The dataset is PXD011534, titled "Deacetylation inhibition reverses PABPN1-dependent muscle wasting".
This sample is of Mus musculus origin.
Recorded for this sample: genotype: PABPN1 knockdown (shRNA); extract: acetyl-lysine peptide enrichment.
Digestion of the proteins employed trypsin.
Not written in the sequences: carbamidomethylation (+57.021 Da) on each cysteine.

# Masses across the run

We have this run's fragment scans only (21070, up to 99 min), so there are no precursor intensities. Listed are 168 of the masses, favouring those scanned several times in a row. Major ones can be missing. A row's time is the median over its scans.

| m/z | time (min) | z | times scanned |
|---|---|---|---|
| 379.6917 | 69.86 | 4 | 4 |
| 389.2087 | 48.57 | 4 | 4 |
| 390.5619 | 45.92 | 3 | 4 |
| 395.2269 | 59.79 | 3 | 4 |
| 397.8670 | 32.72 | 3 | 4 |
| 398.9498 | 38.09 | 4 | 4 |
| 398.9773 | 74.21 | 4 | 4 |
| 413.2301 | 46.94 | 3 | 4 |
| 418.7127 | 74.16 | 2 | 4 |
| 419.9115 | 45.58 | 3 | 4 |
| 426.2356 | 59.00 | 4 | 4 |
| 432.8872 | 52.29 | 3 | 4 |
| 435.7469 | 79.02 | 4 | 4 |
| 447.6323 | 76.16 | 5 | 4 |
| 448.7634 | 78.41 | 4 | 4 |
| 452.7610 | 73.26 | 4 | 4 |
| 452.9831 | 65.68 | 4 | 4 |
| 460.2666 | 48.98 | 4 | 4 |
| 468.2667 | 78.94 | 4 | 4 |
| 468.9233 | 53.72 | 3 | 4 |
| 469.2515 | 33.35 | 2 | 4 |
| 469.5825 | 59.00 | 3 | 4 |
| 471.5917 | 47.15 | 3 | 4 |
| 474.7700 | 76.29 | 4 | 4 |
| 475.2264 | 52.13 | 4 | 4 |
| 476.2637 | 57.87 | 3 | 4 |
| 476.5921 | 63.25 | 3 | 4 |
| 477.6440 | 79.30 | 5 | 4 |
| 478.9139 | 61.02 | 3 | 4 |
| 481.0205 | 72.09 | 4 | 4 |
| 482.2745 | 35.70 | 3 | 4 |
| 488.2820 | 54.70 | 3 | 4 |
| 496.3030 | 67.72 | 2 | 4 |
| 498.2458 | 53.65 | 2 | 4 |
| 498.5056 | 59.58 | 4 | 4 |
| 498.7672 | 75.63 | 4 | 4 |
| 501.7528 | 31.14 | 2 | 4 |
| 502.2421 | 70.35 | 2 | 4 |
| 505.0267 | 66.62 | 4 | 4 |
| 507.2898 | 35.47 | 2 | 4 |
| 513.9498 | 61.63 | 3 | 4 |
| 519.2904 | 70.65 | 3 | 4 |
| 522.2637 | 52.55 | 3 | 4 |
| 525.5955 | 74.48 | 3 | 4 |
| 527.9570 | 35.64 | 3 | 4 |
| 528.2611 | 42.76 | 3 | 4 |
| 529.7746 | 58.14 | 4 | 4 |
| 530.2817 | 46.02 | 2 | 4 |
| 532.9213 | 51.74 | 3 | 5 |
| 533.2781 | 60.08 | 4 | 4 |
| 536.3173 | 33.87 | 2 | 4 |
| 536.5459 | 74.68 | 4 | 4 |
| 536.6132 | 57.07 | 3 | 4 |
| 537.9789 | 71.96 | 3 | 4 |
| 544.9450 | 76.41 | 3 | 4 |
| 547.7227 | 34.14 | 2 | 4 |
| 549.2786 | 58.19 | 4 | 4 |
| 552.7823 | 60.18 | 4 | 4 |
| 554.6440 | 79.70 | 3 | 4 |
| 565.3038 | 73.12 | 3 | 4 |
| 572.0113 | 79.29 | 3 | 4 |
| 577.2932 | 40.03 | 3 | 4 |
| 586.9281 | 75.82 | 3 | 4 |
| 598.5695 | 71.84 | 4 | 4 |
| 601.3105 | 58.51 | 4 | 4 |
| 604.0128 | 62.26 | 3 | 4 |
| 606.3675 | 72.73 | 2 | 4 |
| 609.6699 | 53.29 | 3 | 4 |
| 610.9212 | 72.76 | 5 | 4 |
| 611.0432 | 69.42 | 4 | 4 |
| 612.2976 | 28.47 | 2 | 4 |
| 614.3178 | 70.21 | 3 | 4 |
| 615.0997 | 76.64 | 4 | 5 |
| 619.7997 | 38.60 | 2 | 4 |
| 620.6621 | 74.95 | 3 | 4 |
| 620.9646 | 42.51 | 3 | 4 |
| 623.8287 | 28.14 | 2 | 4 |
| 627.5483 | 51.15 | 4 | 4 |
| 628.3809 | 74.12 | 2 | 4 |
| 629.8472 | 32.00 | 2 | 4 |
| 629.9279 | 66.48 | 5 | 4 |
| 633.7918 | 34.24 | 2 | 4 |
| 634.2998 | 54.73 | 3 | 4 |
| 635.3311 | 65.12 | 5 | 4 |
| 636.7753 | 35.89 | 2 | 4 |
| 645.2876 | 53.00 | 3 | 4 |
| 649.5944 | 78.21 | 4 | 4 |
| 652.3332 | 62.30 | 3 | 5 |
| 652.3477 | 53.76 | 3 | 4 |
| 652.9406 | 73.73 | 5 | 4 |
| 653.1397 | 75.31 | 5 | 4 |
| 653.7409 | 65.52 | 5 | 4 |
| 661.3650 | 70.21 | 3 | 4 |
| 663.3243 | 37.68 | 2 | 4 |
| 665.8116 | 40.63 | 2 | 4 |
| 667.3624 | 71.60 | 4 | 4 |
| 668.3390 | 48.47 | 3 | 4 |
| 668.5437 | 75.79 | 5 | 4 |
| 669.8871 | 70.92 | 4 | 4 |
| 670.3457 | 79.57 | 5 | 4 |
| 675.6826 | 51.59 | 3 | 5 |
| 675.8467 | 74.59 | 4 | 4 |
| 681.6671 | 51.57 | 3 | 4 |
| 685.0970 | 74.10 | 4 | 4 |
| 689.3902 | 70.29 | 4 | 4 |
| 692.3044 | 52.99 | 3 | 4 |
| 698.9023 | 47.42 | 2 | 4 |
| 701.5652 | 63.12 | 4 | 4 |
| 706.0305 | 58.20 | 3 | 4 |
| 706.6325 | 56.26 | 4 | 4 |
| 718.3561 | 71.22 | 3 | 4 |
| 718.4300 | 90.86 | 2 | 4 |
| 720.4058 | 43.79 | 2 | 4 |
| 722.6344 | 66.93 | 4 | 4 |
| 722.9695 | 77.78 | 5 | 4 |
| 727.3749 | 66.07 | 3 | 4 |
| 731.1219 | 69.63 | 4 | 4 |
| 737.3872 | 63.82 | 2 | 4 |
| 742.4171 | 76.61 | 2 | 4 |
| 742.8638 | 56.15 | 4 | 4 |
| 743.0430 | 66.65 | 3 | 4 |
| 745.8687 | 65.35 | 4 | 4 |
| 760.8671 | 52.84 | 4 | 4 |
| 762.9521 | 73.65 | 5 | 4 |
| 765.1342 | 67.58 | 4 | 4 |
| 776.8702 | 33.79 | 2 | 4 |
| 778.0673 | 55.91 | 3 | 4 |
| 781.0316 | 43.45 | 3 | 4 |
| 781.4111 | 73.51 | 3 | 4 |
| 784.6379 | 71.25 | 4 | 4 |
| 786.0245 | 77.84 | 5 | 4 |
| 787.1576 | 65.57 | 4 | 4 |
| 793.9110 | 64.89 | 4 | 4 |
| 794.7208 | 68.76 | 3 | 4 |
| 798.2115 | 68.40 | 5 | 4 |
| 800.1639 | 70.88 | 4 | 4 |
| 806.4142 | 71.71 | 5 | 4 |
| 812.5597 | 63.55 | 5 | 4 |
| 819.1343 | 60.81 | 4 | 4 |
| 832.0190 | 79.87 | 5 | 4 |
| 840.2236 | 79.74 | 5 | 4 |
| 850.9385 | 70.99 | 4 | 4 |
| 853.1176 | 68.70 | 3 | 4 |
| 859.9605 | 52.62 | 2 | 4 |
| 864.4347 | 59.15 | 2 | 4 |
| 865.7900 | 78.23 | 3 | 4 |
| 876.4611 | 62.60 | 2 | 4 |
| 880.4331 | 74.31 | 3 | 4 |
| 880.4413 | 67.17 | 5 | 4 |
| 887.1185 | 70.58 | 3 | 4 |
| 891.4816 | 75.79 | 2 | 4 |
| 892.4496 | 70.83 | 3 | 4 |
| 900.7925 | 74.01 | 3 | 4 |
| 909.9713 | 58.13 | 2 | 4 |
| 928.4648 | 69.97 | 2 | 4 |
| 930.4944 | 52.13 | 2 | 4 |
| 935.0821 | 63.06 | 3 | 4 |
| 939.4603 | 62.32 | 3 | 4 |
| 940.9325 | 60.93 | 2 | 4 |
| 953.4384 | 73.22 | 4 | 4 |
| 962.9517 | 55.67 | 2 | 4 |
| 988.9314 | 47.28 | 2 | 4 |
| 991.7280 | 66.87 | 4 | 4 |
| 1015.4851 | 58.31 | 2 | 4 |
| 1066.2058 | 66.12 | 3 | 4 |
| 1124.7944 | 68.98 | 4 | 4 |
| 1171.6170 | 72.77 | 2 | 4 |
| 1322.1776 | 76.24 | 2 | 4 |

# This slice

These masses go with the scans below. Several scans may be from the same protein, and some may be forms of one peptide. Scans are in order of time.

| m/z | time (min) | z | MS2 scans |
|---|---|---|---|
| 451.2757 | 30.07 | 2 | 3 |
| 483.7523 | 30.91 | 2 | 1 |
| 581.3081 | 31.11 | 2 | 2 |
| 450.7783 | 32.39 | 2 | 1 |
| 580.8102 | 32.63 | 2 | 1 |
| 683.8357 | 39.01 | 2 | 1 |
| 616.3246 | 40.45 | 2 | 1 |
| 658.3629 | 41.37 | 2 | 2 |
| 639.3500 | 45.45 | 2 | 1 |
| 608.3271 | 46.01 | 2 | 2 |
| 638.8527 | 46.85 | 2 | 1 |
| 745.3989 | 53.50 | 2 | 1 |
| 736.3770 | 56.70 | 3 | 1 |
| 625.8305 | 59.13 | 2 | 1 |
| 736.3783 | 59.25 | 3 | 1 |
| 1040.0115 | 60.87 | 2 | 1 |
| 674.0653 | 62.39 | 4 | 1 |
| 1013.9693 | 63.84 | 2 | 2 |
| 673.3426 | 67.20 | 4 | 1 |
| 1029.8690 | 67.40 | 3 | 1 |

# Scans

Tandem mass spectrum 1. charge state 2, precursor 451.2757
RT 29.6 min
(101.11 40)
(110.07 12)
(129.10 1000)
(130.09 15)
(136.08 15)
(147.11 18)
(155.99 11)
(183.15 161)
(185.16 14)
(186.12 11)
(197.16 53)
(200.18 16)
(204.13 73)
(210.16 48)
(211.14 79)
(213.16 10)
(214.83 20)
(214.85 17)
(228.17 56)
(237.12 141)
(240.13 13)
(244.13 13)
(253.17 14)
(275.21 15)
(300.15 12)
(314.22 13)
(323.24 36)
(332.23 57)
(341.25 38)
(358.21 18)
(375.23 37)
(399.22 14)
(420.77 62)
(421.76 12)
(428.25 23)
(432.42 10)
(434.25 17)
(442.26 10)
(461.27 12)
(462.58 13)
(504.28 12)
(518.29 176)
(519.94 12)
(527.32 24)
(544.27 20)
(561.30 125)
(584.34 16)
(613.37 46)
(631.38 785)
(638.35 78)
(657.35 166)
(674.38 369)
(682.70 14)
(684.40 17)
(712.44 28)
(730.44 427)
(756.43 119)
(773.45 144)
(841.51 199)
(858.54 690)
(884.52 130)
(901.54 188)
Putative peptide: KVLGEK[Carbamyl]GK
Probability: 90%
Protein: Pyruvate kinase PKM (Pkm, P52480)
Fragment matches: a1 = 101.11 | y1-H2O = 129.10 | y1-NH3 = 130.09 | y1 = 147.11 | y2-H2O = 186.12 | a2 = 200.18 | y2 = 204.13 | b2-H2O = 210.16 | b2-NH3 = 211.14 | b2 = 228.17 | y4-NH3++ = 244.13 | int. LGE = 300.15 | b3-H2O = 323.24 | b3 = 341.25 | y3-NH3 = 358.21 | y3 = 375.23 | int. VLGE = 399.22 | y4 = 504.28 | b5 = 527.32 | y5-NH3 = 544.27 | y5 = 561.30 | y6-NH3 = 657.35 | y6 = 674.38 | y7-NH3 = 756.43 | y7 = 773.45 | prec = 901.54

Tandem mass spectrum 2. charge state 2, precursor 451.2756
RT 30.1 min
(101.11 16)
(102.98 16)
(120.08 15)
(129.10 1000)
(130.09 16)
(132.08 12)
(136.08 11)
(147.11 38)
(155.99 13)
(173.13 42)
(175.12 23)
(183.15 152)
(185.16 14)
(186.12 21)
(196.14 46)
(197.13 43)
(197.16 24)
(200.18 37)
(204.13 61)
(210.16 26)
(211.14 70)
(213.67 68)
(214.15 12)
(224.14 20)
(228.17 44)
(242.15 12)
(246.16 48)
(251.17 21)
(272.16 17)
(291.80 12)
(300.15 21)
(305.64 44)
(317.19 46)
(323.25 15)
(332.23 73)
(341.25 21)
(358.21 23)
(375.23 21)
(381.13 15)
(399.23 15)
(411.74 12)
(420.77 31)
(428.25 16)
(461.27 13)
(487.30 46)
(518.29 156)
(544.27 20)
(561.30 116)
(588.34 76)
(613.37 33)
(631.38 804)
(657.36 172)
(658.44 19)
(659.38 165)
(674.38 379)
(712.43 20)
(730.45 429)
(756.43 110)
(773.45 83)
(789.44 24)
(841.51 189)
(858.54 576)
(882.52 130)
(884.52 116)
Same precursor as scan 1 and at about the same time. Recurring here: scan 1's b2, b3, y1, y2, y3, y5, y6 and y7.
Putative peptide: KVLGEK[Carbamyl]GK
Probability: 85%
Other candidates: anything else (confidence 15%)
Protein: Pyruvate kinase PKM (Pkm, P52480)
Fragment matches: a1 = 101.11 | y1-H2O = 129.10 | y1-NH3 = 130.09 | y1 = 147.11 | y2-H2O = 186.12 | a2 = 200.18 | y2 = 204.13 | b2-H2O = 210.16 | b2-NH3 = 211.14 | b2 = 228.17 | int. LGE = 300.15 | b3-H2O = 323.25 | b3 = 341.25 | y3-NH3 = 358.21 | y3 = 375.23 | int. VLGE = 399.23 | y5-NH3 = 544.27 | y5 = 561.30 | y6-NH3 = 657.36 | y6 = 674.38 | y7-NH3 = 756.43 | y7 = 773.45

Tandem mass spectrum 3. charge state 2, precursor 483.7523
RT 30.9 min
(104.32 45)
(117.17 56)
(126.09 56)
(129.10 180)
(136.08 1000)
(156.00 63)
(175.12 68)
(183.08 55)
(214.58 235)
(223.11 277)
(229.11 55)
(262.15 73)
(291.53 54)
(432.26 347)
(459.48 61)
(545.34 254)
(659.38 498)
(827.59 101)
Putative peptide: GSYNIK[Acetyl]SR
Probability: 99%
Protein: Rho GDP-dissociation inhibitor 1 (Arhgdia, Q99PT1)
Fragment matches: immonium K(ac)-NH3 = 126.09 | immonium Y = 136.08 | y1 = 175.12 | y2 = 262.15 | y3 = 432.26 | y4 = 545.34 | y5 = 659.38

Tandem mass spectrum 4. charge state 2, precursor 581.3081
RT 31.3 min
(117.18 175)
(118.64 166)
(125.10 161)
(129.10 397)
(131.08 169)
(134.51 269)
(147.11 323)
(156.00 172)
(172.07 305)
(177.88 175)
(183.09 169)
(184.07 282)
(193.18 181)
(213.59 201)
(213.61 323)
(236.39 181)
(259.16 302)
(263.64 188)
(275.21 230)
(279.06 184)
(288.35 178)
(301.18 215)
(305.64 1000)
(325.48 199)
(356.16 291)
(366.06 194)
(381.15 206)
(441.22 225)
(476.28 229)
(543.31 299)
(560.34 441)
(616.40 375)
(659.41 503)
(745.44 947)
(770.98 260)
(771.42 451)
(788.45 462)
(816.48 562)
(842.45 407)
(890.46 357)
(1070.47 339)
Putative peptide: GSGTAEVELK[Carbamyl]K
Probability: 30%
Other candidates: anything else (confidence 70%)
Protein: Pyruvate kinase PKM (Pkm, P52480), if the peptide is right
Fragment matches: y1-H2O = 129.10 | y1 = 147.11 | b3-H2O = 184.07 | y2-NH3 = 301.18 | b5-H2O = 356.16 | y4-NH3 = 543.31 | y4 = 560.34 | y5 = 659.41 | y6-NH3 = 771.42 | y6 = 788.45 | y7-NH3 = 842.45

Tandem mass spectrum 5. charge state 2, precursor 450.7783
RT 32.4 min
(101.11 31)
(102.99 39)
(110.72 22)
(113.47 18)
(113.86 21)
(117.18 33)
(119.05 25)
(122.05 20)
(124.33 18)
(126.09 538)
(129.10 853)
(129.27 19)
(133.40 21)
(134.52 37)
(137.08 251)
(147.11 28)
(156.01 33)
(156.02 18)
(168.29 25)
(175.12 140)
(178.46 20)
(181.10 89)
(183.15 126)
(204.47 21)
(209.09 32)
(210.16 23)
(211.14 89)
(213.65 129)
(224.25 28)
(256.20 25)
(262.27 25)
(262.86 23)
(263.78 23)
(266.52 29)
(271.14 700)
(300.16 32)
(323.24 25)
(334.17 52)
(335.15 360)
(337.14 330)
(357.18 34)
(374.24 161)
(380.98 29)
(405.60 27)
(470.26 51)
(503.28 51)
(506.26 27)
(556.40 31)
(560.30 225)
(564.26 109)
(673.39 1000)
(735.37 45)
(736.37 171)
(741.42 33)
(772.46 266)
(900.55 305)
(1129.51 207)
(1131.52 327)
Relative to scan 2, this peptide measures about 0.99 Da lighter. Shared peaks include scan 2's y1. Shifted by that mass: scan 2's y3 to 374.24, y5 to 560.30, y6 to 673.39, y7 to 772.46.
Putative peptide: KVLGEK[Acetyl]GK
Probability: 90%
Other candidates: KVLGEKGK[Acetyl] (confidence 10%)
Too few site-determining ions to place the modification firmly.
Protein: Pyruvate kinase PKM (Pkm, P52480)
Fragment matches (top candidate): a1 = 101.11 | immonium K(ac)-NH3 = 126.09 | y1-H2O = 129.10 | y1 = 147.11 | b2-H2O = 210.16 | b2-NH3 = 211.14 | int. LGE = 300.16 | b3-H2O = 323.24 | int. GEK[Acetyl] = 357.18 | y3 = 374.24 | int. LGEK[Acetyl] = 470.26 | y4 = 503.28 | y5 = 560.30 | y6 = 673.39 | y7 = 772.46 | prec = 900.55

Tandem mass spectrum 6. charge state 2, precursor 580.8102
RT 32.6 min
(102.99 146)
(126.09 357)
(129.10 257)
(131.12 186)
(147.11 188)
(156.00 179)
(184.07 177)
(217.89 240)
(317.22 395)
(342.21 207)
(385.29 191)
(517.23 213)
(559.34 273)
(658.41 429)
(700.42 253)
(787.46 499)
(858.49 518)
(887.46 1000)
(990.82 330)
Putative peptide: GSGTAEVELK[Acetyl]K
Probability: 98%
Protein: Pyruvate kinase PKM (Pkm, P52480)
Fragment matches: immonium K(ac)-NH3 = 126.09 | y1-H2O = 129.10 | y1 = 147.11 | b3-H2O = 184.07 | y2 = 317.22 | y4 = 559.34 | y5 = 658.41 | y6 = 787.46 | y7 = 858.49

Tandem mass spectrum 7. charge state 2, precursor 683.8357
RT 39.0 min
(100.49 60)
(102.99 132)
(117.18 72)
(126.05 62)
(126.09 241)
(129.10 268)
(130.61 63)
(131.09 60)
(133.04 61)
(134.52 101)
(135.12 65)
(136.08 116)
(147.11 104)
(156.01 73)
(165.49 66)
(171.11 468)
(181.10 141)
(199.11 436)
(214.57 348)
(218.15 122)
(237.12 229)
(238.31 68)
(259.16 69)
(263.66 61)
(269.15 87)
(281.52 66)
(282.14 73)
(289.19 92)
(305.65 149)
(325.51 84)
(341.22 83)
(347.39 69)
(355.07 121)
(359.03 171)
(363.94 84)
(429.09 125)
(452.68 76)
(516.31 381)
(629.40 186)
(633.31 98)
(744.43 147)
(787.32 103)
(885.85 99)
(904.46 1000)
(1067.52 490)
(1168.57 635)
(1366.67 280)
Putative peptide: unassigned

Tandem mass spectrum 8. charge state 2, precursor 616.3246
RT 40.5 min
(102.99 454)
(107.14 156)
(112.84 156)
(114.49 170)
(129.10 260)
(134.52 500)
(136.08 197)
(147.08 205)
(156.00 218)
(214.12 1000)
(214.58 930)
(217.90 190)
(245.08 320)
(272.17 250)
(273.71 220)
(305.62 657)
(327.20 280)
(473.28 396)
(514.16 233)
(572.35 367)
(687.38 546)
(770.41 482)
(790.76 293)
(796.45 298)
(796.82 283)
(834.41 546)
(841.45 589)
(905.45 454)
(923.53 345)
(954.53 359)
Putative peptide: VNLAM[Oxidation]DVGK[Acetyl]AR
Probability: 99%
Protein: Pyruvate kinase PKM (Pkm, P52480)
Fragment matches: b2 = 214.12 | b3 = 327.20 | y4 = 473.28 | y5 = 572.35 | y6 = 687.38 | y7-CH4SO = 770.41 | y7 = 834.41 | y8-CH4SO = 841.45 | y8 = 905.45 | y9-CH4SO = 954.53

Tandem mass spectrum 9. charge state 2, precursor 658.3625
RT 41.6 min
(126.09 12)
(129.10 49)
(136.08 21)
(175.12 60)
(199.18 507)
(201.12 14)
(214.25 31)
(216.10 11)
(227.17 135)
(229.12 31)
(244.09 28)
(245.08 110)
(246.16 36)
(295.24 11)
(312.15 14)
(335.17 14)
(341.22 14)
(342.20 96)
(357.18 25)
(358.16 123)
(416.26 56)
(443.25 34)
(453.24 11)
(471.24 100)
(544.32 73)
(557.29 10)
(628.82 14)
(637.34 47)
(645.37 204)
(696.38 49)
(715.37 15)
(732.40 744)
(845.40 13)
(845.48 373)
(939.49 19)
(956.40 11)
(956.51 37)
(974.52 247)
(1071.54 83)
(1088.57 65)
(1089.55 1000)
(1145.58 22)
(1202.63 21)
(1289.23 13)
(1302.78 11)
Putative peptide: LLDQRDRIMR
Probability: 30%
Other candidates: anything else (confidence 70%)
Protein: Germinal-center associated nuclear protein (Mcm3ap, Q9WUU9), if the peptide is right
Fragment matches: y1 = 175.12 | a2 = 199.18 | int. LD-CO = 201.12 | int. DQ-CO = 216.10 | b2 = 227.17 | int. LD = 229.12 | int. DQ = 244.09 | b3 = 342.20 | int. LDQ = 357.18 | b4-NH3 = 453.24 | y7-H2O = 956.51 | y7 = 974.52 | y8-H2O = 1071.54 | y8 = 1089.55 | y9 = 1202.63

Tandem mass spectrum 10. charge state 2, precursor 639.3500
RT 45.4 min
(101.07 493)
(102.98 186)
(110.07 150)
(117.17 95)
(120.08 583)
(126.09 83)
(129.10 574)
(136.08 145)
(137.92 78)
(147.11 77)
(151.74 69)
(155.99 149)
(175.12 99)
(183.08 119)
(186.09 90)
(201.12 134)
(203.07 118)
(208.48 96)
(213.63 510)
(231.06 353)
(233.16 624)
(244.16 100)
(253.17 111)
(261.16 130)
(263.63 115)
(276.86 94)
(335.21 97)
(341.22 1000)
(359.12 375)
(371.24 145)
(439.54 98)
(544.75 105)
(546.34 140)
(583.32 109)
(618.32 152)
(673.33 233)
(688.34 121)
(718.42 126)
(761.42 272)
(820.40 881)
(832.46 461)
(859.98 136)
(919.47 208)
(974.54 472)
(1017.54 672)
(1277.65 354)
Putative peptide: IFGQANTSLK[Carbamyl]R
Probability: 90%
Protein: Long-chain-fatty-acid--CoA ligase 1 (Acsl1, P41216)
Fragment matches: immonium Q = 101.07 | immonium F = 120.08 | y1 = 175.12 | a2 = 233.16 | b2 = 261.16 | y4 = 546.34 | y6 = 761.42 | y7 = 832.46 | y9 = 1017.54

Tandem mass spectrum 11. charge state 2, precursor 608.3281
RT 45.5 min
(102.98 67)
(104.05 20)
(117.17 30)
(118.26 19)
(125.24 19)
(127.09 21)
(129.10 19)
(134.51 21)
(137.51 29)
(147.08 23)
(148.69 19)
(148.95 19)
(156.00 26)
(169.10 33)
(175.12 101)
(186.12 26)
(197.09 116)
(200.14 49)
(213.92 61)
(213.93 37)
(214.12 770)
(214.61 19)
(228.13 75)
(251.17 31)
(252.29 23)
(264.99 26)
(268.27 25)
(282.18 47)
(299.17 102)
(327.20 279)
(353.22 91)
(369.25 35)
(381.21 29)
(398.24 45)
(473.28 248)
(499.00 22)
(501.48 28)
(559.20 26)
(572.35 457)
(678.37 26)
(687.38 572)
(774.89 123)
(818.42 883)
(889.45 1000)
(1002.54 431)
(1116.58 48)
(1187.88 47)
Compared with scan 8, this peptide measures about 15.99 Da lighter. Recurring here: scan 8's b2, b3, y4, y5 and y6. Moved by the same mass: scan 8's y7 to 818.42, y8 to 889.45.
Putative peptide: VNLAMDVGK[Acetyl]AR
Probability: 99%
Protein: Pyruvate kinase PKM (Pkm, P52480)
Fragment matches: immonium M = 104.05 | y1 = 175.12 | a2 = 186.12 | b2-NH3 = 197.09 | int. NL-CO = 200.14 | b2 = 214.12 | int. NL = 228.13 | int. NLA = 299.17 | b3 = 327.20 | b4-NH3 = 381.21 | b4 = 398.24 | y4 = 473.28 | y5 = 572.35 | y6 = 687.38 | y7 = 818.42 | y8 = 889.45 | y9 = 1002.54 | y10 = 1116.58

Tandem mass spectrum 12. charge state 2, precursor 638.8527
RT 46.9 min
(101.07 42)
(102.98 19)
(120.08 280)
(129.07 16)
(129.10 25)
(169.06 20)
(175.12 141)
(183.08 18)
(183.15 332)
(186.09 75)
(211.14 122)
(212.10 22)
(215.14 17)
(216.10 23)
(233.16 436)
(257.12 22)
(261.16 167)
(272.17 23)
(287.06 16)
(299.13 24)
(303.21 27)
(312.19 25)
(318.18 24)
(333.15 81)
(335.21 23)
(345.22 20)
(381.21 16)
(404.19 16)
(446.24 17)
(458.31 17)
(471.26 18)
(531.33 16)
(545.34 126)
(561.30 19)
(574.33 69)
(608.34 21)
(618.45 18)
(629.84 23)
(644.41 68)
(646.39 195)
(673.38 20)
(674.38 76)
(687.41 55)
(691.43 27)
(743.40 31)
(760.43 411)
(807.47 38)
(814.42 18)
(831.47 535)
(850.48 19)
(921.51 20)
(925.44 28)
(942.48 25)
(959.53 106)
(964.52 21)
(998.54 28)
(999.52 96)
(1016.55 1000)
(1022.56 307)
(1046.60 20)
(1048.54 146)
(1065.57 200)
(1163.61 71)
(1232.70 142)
Against scan 10, the neutral mass is about 0.99 Da lighter. Shared peaks include scan 10's b2 and y1. Moved by the same mass: scan 10's y4 to 545.34, y6 to 760.43, y7 to 831.47, y9 to 1016.55.
Putative peptide: IFGQANTSLK[Acetyl]R
Probability: 99%
Protein: Long-chain-fatty-acid--CoA ligase 1 (Acsl1, P41216)
Fragment matches: immonium Q = 101.07 | immonium F = 120.08 | y1 = 175.12 | int. GQ = 186.09 | int. NT = 216.10 | a2 = 233.16 | int. GQA = 257.12 | b2 = 261.16 | b3 = 318.18 | int. FGQ = 333.15 | y2 = 345.22 | int. FGQA = 404.19 | b4 = 446.24 | y3 = 458.31 | y8-H2O++ = 471.26 | y4 = 545.34 | prec-H2O++ = 629.84 | y5 = 646.39 | y6-NH3 = 743.40 | y6 = 760.43 | y7 = 831.47 | y8 = 959.53 | y9-H2O = 998.54 | y9-NH3 = 999.52 | y9 = 1016.55 | y10 = 1163.61

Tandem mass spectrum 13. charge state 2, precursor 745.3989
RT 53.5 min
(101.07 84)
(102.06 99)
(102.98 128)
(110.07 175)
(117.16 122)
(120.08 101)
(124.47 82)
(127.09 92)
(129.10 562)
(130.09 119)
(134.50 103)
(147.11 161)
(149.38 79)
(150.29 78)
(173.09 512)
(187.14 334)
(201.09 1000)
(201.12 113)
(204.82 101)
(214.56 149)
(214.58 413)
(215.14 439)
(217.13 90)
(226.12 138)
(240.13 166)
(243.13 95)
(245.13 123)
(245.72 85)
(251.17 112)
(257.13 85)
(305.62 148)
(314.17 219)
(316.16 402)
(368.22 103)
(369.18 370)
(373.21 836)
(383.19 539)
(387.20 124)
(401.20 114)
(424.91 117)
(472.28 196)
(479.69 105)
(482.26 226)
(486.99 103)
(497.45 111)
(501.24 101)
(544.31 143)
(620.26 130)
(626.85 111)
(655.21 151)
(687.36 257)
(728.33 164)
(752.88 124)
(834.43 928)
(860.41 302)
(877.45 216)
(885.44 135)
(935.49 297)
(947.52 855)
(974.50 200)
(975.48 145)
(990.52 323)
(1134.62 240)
Putative peptide: AELSVIFADK[Carbamyl]PEK
Probability: 90%
Protein: Long-chain-fatty-acid--CoA ligase 1 (Acsl1, P41216)
Fragment matches: immonium E = 102.06 | immonium F = 120.08 | y1-H2O = 129.10 | y1-NH3 = 130.09 | y1 = 147.11 | a2 = 173.09 | b2 = 201.09 | b3 = 314.17 | y3 = 373.21 | b4-H2O = 383.19 | b4 = 401.20 | b5-H2O = 482.26 | y4 = 544.31 | y7-NH3 = 860.41 | y7 = 877.45 | y8 = 990.52

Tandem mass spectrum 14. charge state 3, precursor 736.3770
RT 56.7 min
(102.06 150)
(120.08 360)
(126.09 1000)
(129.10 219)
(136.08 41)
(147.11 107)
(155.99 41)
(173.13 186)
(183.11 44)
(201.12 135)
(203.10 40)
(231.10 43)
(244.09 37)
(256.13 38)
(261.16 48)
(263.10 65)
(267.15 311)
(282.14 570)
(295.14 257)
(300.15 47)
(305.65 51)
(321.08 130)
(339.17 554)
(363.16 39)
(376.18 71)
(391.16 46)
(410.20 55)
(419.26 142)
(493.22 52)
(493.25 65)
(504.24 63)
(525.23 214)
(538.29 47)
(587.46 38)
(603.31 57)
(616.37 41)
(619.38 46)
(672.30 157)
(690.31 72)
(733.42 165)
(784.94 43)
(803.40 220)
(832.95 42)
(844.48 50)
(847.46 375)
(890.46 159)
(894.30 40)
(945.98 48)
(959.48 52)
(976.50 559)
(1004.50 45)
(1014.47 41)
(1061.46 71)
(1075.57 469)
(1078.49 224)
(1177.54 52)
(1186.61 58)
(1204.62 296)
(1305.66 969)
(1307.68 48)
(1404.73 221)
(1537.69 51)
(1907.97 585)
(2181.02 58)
Putative peptide: EK[Acetyl]GADFLVTEVENGGSLGSKK
Probability: 98%
Protein: Pyruvate kinase PKM (Pkm, P52480)
Fragment matches: a1 = 102.06 | immonium F = 120.08 | immonium K(ac)-NH3 = 126.09 | y1-H2O = 129.10 | y1 = 147.11 | int. VT-CO = 173.13 | int. VT-H2O = 183.11 | int. VT = 201.12 | int. TE-CO = 203.10 | int. TE = 231.10 | int. EN = 244.09 | int. FL = 261.16 | int. DF = 263.10 | b2-H2O = 282.14 | b2 = 300.15 | b3-H2O = 339.17 | int. DFL = 376.18 | int. GADF = 391.16 | b4-H2O = 410.20 | y4 = 419.26 | b9-H2O++ = 493.25 | b5-H2O = 525.23 | y11++ = 538.29 | y6 = 619.38 | b6-H2O = 672.30 | b6 = 690.31 | y8 = 733.42 | b7 = 803.40 | y16++ = 832.95 | y9 = 847.46 | y17++ = 890.46 | y19-NH3++ = 945.98 | y10-NH3 = 959.48 | y10 = 976.50 | y11 = 1075.57 | y12-H2O = 1186.61 | y12 = 1204.62 | y13 = 1305.66 | y14 = 1404.73 | y19 = 1907.97

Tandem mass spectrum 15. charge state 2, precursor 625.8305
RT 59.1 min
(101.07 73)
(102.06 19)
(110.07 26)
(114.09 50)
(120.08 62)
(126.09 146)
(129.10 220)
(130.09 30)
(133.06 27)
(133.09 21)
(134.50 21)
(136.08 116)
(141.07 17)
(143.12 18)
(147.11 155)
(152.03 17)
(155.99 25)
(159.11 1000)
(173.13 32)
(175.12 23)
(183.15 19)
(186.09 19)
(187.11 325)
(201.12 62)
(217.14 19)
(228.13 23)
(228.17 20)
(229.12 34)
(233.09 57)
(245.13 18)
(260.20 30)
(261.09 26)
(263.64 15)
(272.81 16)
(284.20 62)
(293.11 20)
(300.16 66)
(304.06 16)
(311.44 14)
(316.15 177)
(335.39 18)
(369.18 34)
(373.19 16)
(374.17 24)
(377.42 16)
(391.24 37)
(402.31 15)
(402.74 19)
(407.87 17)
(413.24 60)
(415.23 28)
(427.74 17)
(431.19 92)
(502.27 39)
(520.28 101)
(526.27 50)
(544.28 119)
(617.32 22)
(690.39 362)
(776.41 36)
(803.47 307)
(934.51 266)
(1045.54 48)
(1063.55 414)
Putative peptide: SVEMLK[Acetyl]EMIK at M+1
Probability: 99%
Protein: Pyruvate kinase PKM (Pkm, P52480)
Fragment matches: immonium E = 102.06 | immonium K(ac)-NH3 = 126.09 | y1-H2O = 129.10 | y1-NH3 = 130.09 | immonium K(ac) = 143.12 | y1 = 147.11 | a2 = 159.11 | b2 = 187.11 | int. VE-CO = 201.12 | int. ML-CO = 217.14 | int. VE = 229.12 | int. EM-CO = 233.09 | int. ML = 245.13 | y2 = 260.20 | int. EM = 261.09 | int. LK[Acetyl] = 284.20 | int. K[Acetyl]E = 300.16 | b3 = 316.15 | int. EML = 374.17 | y3 = 391.24 | int. LK[Acetyl]E = 413.24 | int. K[Acetyl]EM = 431.19 | y4-H2O = 502.27 | y4 = 520.28 | int. EMLK[Acetyl] = 544.28 | y5 = 690.39 | y6 = 803.47 | y7 = 934.51 | y8-H2O = 1045.54 | y8 = 1063.55

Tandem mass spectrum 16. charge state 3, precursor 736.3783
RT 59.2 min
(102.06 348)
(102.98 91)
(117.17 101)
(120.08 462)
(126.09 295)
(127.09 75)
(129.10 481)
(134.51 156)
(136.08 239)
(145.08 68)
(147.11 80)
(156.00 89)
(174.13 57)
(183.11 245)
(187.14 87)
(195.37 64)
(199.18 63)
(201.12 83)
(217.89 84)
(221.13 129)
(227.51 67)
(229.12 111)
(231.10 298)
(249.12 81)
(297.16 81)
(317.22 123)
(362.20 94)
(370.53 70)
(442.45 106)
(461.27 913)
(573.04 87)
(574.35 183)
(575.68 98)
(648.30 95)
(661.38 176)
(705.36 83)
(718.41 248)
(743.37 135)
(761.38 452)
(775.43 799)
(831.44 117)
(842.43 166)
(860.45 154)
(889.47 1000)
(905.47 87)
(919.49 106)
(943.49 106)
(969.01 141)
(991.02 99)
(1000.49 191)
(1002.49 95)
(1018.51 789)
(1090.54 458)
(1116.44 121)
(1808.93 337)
Putative peptide: EKGADFLVTEVENGGSLGSK[Acetyl]K
Probability: 99%
Protein: Pyruvate kinase PKM (Pkm, P52480)
Fragment matches: a1 = 102.06 | immonium F = 120.08 | immonium K(ac)-NH3 = 126.09 | y1-H2O = 129.10 | y1 = 147.11 | int. VT-H2O = 183.11 | int. VT = 201.12 | int. EV = 229.12 | int. TE = 231.10 | b3-H2O = 297.16 | y2 = 317.22 | y4 = 461.27 | y5 = 574.35 | b6 = 648.30 | y6 = 661.38 | y7 = 718.41 | b7-H2O = 743.37 | b7 = 761.38 | y8 = 775.43 | b8-H2O = 842.43 | b8 = 860.45 | y9 = 889.47 | b9-H2O = 943.49 | y10 = 1018.51 | b10 = 1090.54

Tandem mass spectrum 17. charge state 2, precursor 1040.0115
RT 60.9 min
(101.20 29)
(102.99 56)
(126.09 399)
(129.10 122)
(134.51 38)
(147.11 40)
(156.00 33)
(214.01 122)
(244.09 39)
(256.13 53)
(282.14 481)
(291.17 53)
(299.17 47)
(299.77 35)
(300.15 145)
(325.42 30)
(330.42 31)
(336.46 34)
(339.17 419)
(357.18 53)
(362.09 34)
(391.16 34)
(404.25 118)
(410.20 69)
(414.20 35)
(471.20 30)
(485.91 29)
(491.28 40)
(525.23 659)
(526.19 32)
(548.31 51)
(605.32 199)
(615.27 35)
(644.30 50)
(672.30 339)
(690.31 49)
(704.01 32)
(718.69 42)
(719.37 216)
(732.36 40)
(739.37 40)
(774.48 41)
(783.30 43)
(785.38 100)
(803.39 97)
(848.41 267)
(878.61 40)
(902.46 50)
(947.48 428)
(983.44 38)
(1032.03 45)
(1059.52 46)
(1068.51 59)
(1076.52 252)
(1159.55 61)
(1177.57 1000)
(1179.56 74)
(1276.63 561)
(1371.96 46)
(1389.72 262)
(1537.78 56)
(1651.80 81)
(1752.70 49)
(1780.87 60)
Compared with scan 14, this peptide measures about 128.10 Da lighter. The peaks in common include scan 14's b2, b6, b7 and y1. Moved by the same mass: scan 14's y4 to 291.17 (y3 here), y6 to 491.28 (y5 here), y8 to 605.32 (y7 here), y9 to 719.37 (y8 here), y10 to 848.41 (y9 here).
Putative peptide: EK[Acetyl]GADFLVTEVENGGSLGSK
Probability: 99%
Protein: Pyruvate kinase PKM (Pkm, P52480)
Fragment matches: immonium K(ac)-NH3 = 126.09 | y1-H2O = 129.10 | y1 = 147.11 | int. EN = 244.09 | b2-H2O = 282.14 | y3 = 291.17 | int. K[Acetyl]GA = 299.17 | b2 = 300.15 | b3-H2O = 339.17 | b3 = 357.18 | int. GADF = 391.16 | y4 = 404.25 | b4-H2O = 410.20 | int. K[Acetyl]GAD = 414.20 | y5 = 491.28 | b5-H2O = 525.23 | y6 = 548.31 | y7 = 605.32 | b6-H2O = 672.30 | b6 = 690.31 | y8 = 719.37 | b7-H2O = 785.38 | b7 = 803.39 | y9 = 848.41 | b8 = 902.46 | y10 = 947.48 | y11 = 1076.52 | y12-H2O = 1159.55 | y12 = 1177.57 | y13 = 1276.63 | y14 = 1389.72 | y16 = 1651.80

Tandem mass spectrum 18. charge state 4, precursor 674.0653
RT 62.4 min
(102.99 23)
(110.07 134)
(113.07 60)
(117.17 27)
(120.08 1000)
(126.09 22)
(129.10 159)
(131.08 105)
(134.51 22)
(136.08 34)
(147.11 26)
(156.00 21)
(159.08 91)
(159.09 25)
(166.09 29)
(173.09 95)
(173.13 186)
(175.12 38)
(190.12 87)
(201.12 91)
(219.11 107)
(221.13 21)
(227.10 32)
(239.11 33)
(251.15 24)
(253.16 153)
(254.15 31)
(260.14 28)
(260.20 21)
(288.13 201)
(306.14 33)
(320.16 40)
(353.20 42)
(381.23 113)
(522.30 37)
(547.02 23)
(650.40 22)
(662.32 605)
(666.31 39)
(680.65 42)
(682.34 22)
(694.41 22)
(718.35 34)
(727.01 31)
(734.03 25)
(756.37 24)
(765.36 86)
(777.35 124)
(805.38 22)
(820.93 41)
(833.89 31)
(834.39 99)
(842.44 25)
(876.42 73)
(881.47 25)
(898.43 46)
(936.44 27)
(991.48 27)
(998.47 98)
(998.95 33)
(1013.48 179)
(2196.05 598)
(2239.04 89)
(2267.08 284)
Putative peptide: unidentified

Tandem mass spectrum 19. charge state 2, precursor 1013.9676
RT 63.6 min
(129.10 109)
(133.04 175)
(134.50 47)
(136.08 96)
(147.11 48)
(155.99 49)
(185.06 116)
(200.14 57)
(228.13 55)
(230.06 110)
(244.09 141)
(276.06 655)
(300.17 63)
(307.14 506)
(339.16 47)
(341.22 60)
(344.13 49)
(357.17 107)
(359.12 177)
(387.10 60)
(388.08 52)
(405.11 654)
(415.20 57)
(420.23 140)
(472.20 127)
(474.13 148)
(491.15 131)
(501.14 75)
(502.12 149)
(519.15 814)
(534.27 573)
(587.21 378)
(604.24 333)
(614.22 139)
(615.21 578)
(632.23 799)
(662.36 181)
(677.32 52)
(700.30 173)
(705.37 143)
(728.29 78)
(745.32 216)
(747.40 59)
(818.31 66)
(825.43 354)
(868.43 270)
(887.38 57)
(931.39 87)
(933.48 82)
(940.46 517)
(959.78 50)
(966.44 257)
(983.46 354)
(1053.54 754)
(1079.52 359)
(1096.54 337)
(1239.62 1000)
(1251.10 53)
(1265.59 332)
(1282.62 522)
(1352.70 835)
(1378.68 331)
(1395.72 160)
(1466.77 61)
Putative peptide: CDENILWLDYK[Carbamyl]NICK
Probability: 90%
Protein: Pyruvate kinase PKM (Pkm, P52480)
Fragment matches: y1-H2O = 129.10 | a1 = 133.04 | immonium Y = 136.08 | y1 = 147.11 | int. NI-CO = 200.14 | int. NI = 228.13 | int. EN = 244.09 | b2 = 276.06 | int. LW = 300.17 | y2 = 307.14 | int. ENI-H2O = 339.16 | int. NIL = 341.22 | int. ENI = 357.17 | int. DEN = 359.12 | b3-H2O = 387.10 | b3 = 405.11 | int. WLD = 415.20 | y3 = 420.23 | int. DENI = 472.20 | a4 = 491.15 | b4-H2O = 501.14 | b4-NH3 = 502.12 | b4 = 519.15 | y4 = 534.27 | a5 = 604.24 | b5-H2O = 614.22 | b5-NH3 = 615.21 | b5 = 632.23 | y5 = 705.37 | b6-NH3 = 728.29 | b6 = 745.32 | y6 = 868.43 | b7 = 931.39 | y7-NH3 = 966.44 | y7 = 983.46 | y8-NH3 = 1079.52 | y8 = 1096.54 | y9-NH3 = 1265.59 | y9 = 1282.62 | y10-NH3 = 1378.68

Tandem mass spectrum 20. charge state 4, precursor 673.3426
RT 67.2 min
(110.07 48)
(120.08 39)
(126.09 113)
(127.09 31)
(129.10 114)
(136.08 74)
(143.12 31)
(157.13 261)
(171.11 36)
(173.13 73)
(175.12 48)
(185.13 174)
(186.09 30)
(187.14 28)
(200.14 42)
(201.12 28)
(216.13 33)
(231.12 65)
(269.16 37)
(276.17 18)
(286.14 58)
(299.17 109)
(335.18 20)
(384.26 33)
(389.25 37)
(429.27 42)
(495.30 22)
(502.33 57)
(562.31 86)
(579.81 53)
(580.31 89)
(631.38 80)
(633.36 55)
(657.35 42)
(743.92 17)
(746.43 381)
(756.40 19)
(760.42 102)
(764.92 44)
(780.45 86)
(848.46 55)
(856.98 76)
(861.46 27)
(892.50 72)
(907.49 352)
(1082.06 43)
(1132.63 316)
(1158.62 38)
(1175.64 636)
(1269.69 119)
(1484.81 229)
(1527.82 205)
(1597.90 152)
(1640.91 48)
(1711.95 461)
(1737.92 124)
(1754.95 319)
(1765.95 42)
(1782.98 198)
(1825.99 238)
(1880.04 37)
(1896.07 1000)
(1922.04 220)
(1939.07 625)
Putative peptide: unassigned

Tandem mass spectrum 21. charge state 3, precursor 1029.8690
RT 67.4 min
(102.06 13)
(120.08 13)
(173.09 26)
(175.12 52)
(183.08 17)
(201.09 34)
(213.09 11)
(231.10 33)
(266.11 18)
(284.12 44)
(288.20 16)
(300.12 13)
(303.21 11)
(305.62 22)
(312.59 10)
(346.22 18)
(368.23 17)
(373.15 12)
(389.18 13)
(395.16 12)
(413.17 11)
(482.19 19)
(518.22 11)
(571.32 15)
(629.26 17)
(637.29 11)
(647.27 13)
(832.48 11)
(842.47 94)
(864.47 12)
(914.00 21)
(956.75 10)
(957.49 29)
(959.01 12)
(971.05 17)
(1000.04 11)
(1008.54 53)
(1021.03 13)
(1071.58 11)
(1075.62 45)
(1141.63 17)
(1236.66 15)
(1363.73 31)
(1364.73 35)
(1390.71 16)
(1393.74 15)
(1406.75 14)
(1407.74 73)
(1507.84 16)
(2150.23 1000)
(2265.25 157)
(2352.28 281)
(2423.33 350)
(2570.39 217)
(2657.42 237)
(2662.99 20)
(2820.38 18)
Putative peptide: EATESFASDPILYRPVAVALDTK[Acetyl]GPEIR
Probability: 99%
Protein: Pyruvate kinase PKM (Pkm, P52480)
Fragment matches: a1 = 102.06 | immonium F = 120.08 | a2 = 173.09 | y1 = 175.12 | b2-H2O = 183.08 | b2 = 201.09 | int. DP = 213.09 | int. TE = 231.10 | b3-H2O = 284.12 | y2 = 288.20 | int. SDP = 300.12 | b4-H2O = 413.17 | y5 = 571.32 | b6-H2O = 647.27 | y15++ = 832.48 | y7 = 842.47 | y16++ = 914.00 | y8 = 957.49 | y19++ = 1075.62 | y10 = 1141.63 | y25++ = 1393.74 | y14 = 1507.84 | y19 = 2150.23 | y20 = 2265.25 | y21 = 2352.28 | y22 = 2423.33 | y23 = 2570.39 | y24 = 2657.42

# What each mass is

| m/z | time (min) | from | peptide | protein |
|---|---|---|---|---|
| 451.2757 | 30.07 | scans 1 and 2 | KVLGEK[Carbamyl]GK | Pkm |
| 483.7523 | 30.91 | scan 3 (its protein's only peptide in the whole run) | GSYNIK[Acetyl]SR | Arhgdia (rests on one peptide) |
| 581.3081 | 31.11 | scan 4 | GSGTAEVELK[Carbamyl]K (only a guess) | Pkm, if the peptide is right |
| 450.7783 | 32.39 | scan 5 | KVLGEK[Acetyl]GK (site uncertain) | Pkm |
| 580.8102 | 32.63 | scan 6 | GSGTAEVELK[Acetyl]K | Pkm |
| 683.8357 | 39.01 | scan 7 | no label | - |
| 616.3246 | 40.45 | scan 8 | VNLAM[Oxidation]DVGK[Acetyl]AR | Pkm |
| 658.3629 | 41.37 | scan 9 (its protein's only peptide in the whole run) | LLDQRDRIMR (only a guess) | Mcm3ap, if the peptide is right (rests on one peptide) |
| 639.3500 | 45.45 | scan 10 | IFGQANTSLK[Carbamyl]R | Acsl1 |
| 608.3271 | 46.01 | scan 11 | VNLAMDVGK[Acetyl]AR | Pkm |
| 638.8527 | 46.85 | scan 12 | IFGQANTSLK[Acetyl]R | Acsl1 |
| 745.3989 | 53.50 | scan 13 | AELSVIFADK[Carbamyl]PEK | Acsl1 |
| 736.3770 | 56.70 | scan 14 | EK[Acetyl]GADFLVTEVENGGSLGSKK | Pkm |
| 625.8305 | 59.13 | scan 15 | SVEMLK[Acetyl]EMIK at M+1 | Pkm |
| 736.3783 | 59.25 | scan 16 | EKGADFLVTEVENGGSLGSK[Acetyl]K | Pkm |
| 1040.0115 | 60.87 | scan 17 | EK[Acetyl]GADFLVTEVENGGSLGSK | Pkm |
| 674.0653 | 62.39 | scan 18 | no label | - |
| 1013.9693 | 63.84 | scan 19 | CDENILWLDYK[Carbamyl]NICK | Pkm |
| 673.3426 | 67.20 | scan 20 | no label | - |
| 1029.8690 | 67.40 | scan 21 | EATESFASDPILYRPVAVALDTK[Acetyl]GPEIR | Pkm |

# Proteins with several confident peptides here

- Scans 1, 2, 5, 6, 8, 11, 14, 15, 16, 17, 19 and 21: 8 peptides of Pyruvate kinase PKM (Pkm, P52480). These scans cover residues 57-66, 93-120, 126-136, 152-166, 187-207, 256-263 and 490-500 of its 531 residues. Scan 4 may belong here too.
- Scans 10, 12 and 13: 2 peptides of Long-chain-fatty-acid--CoA ligase 1 (Acsl1, P41216). These scans cover residues 194-206 and 378-388 of its 699 residues.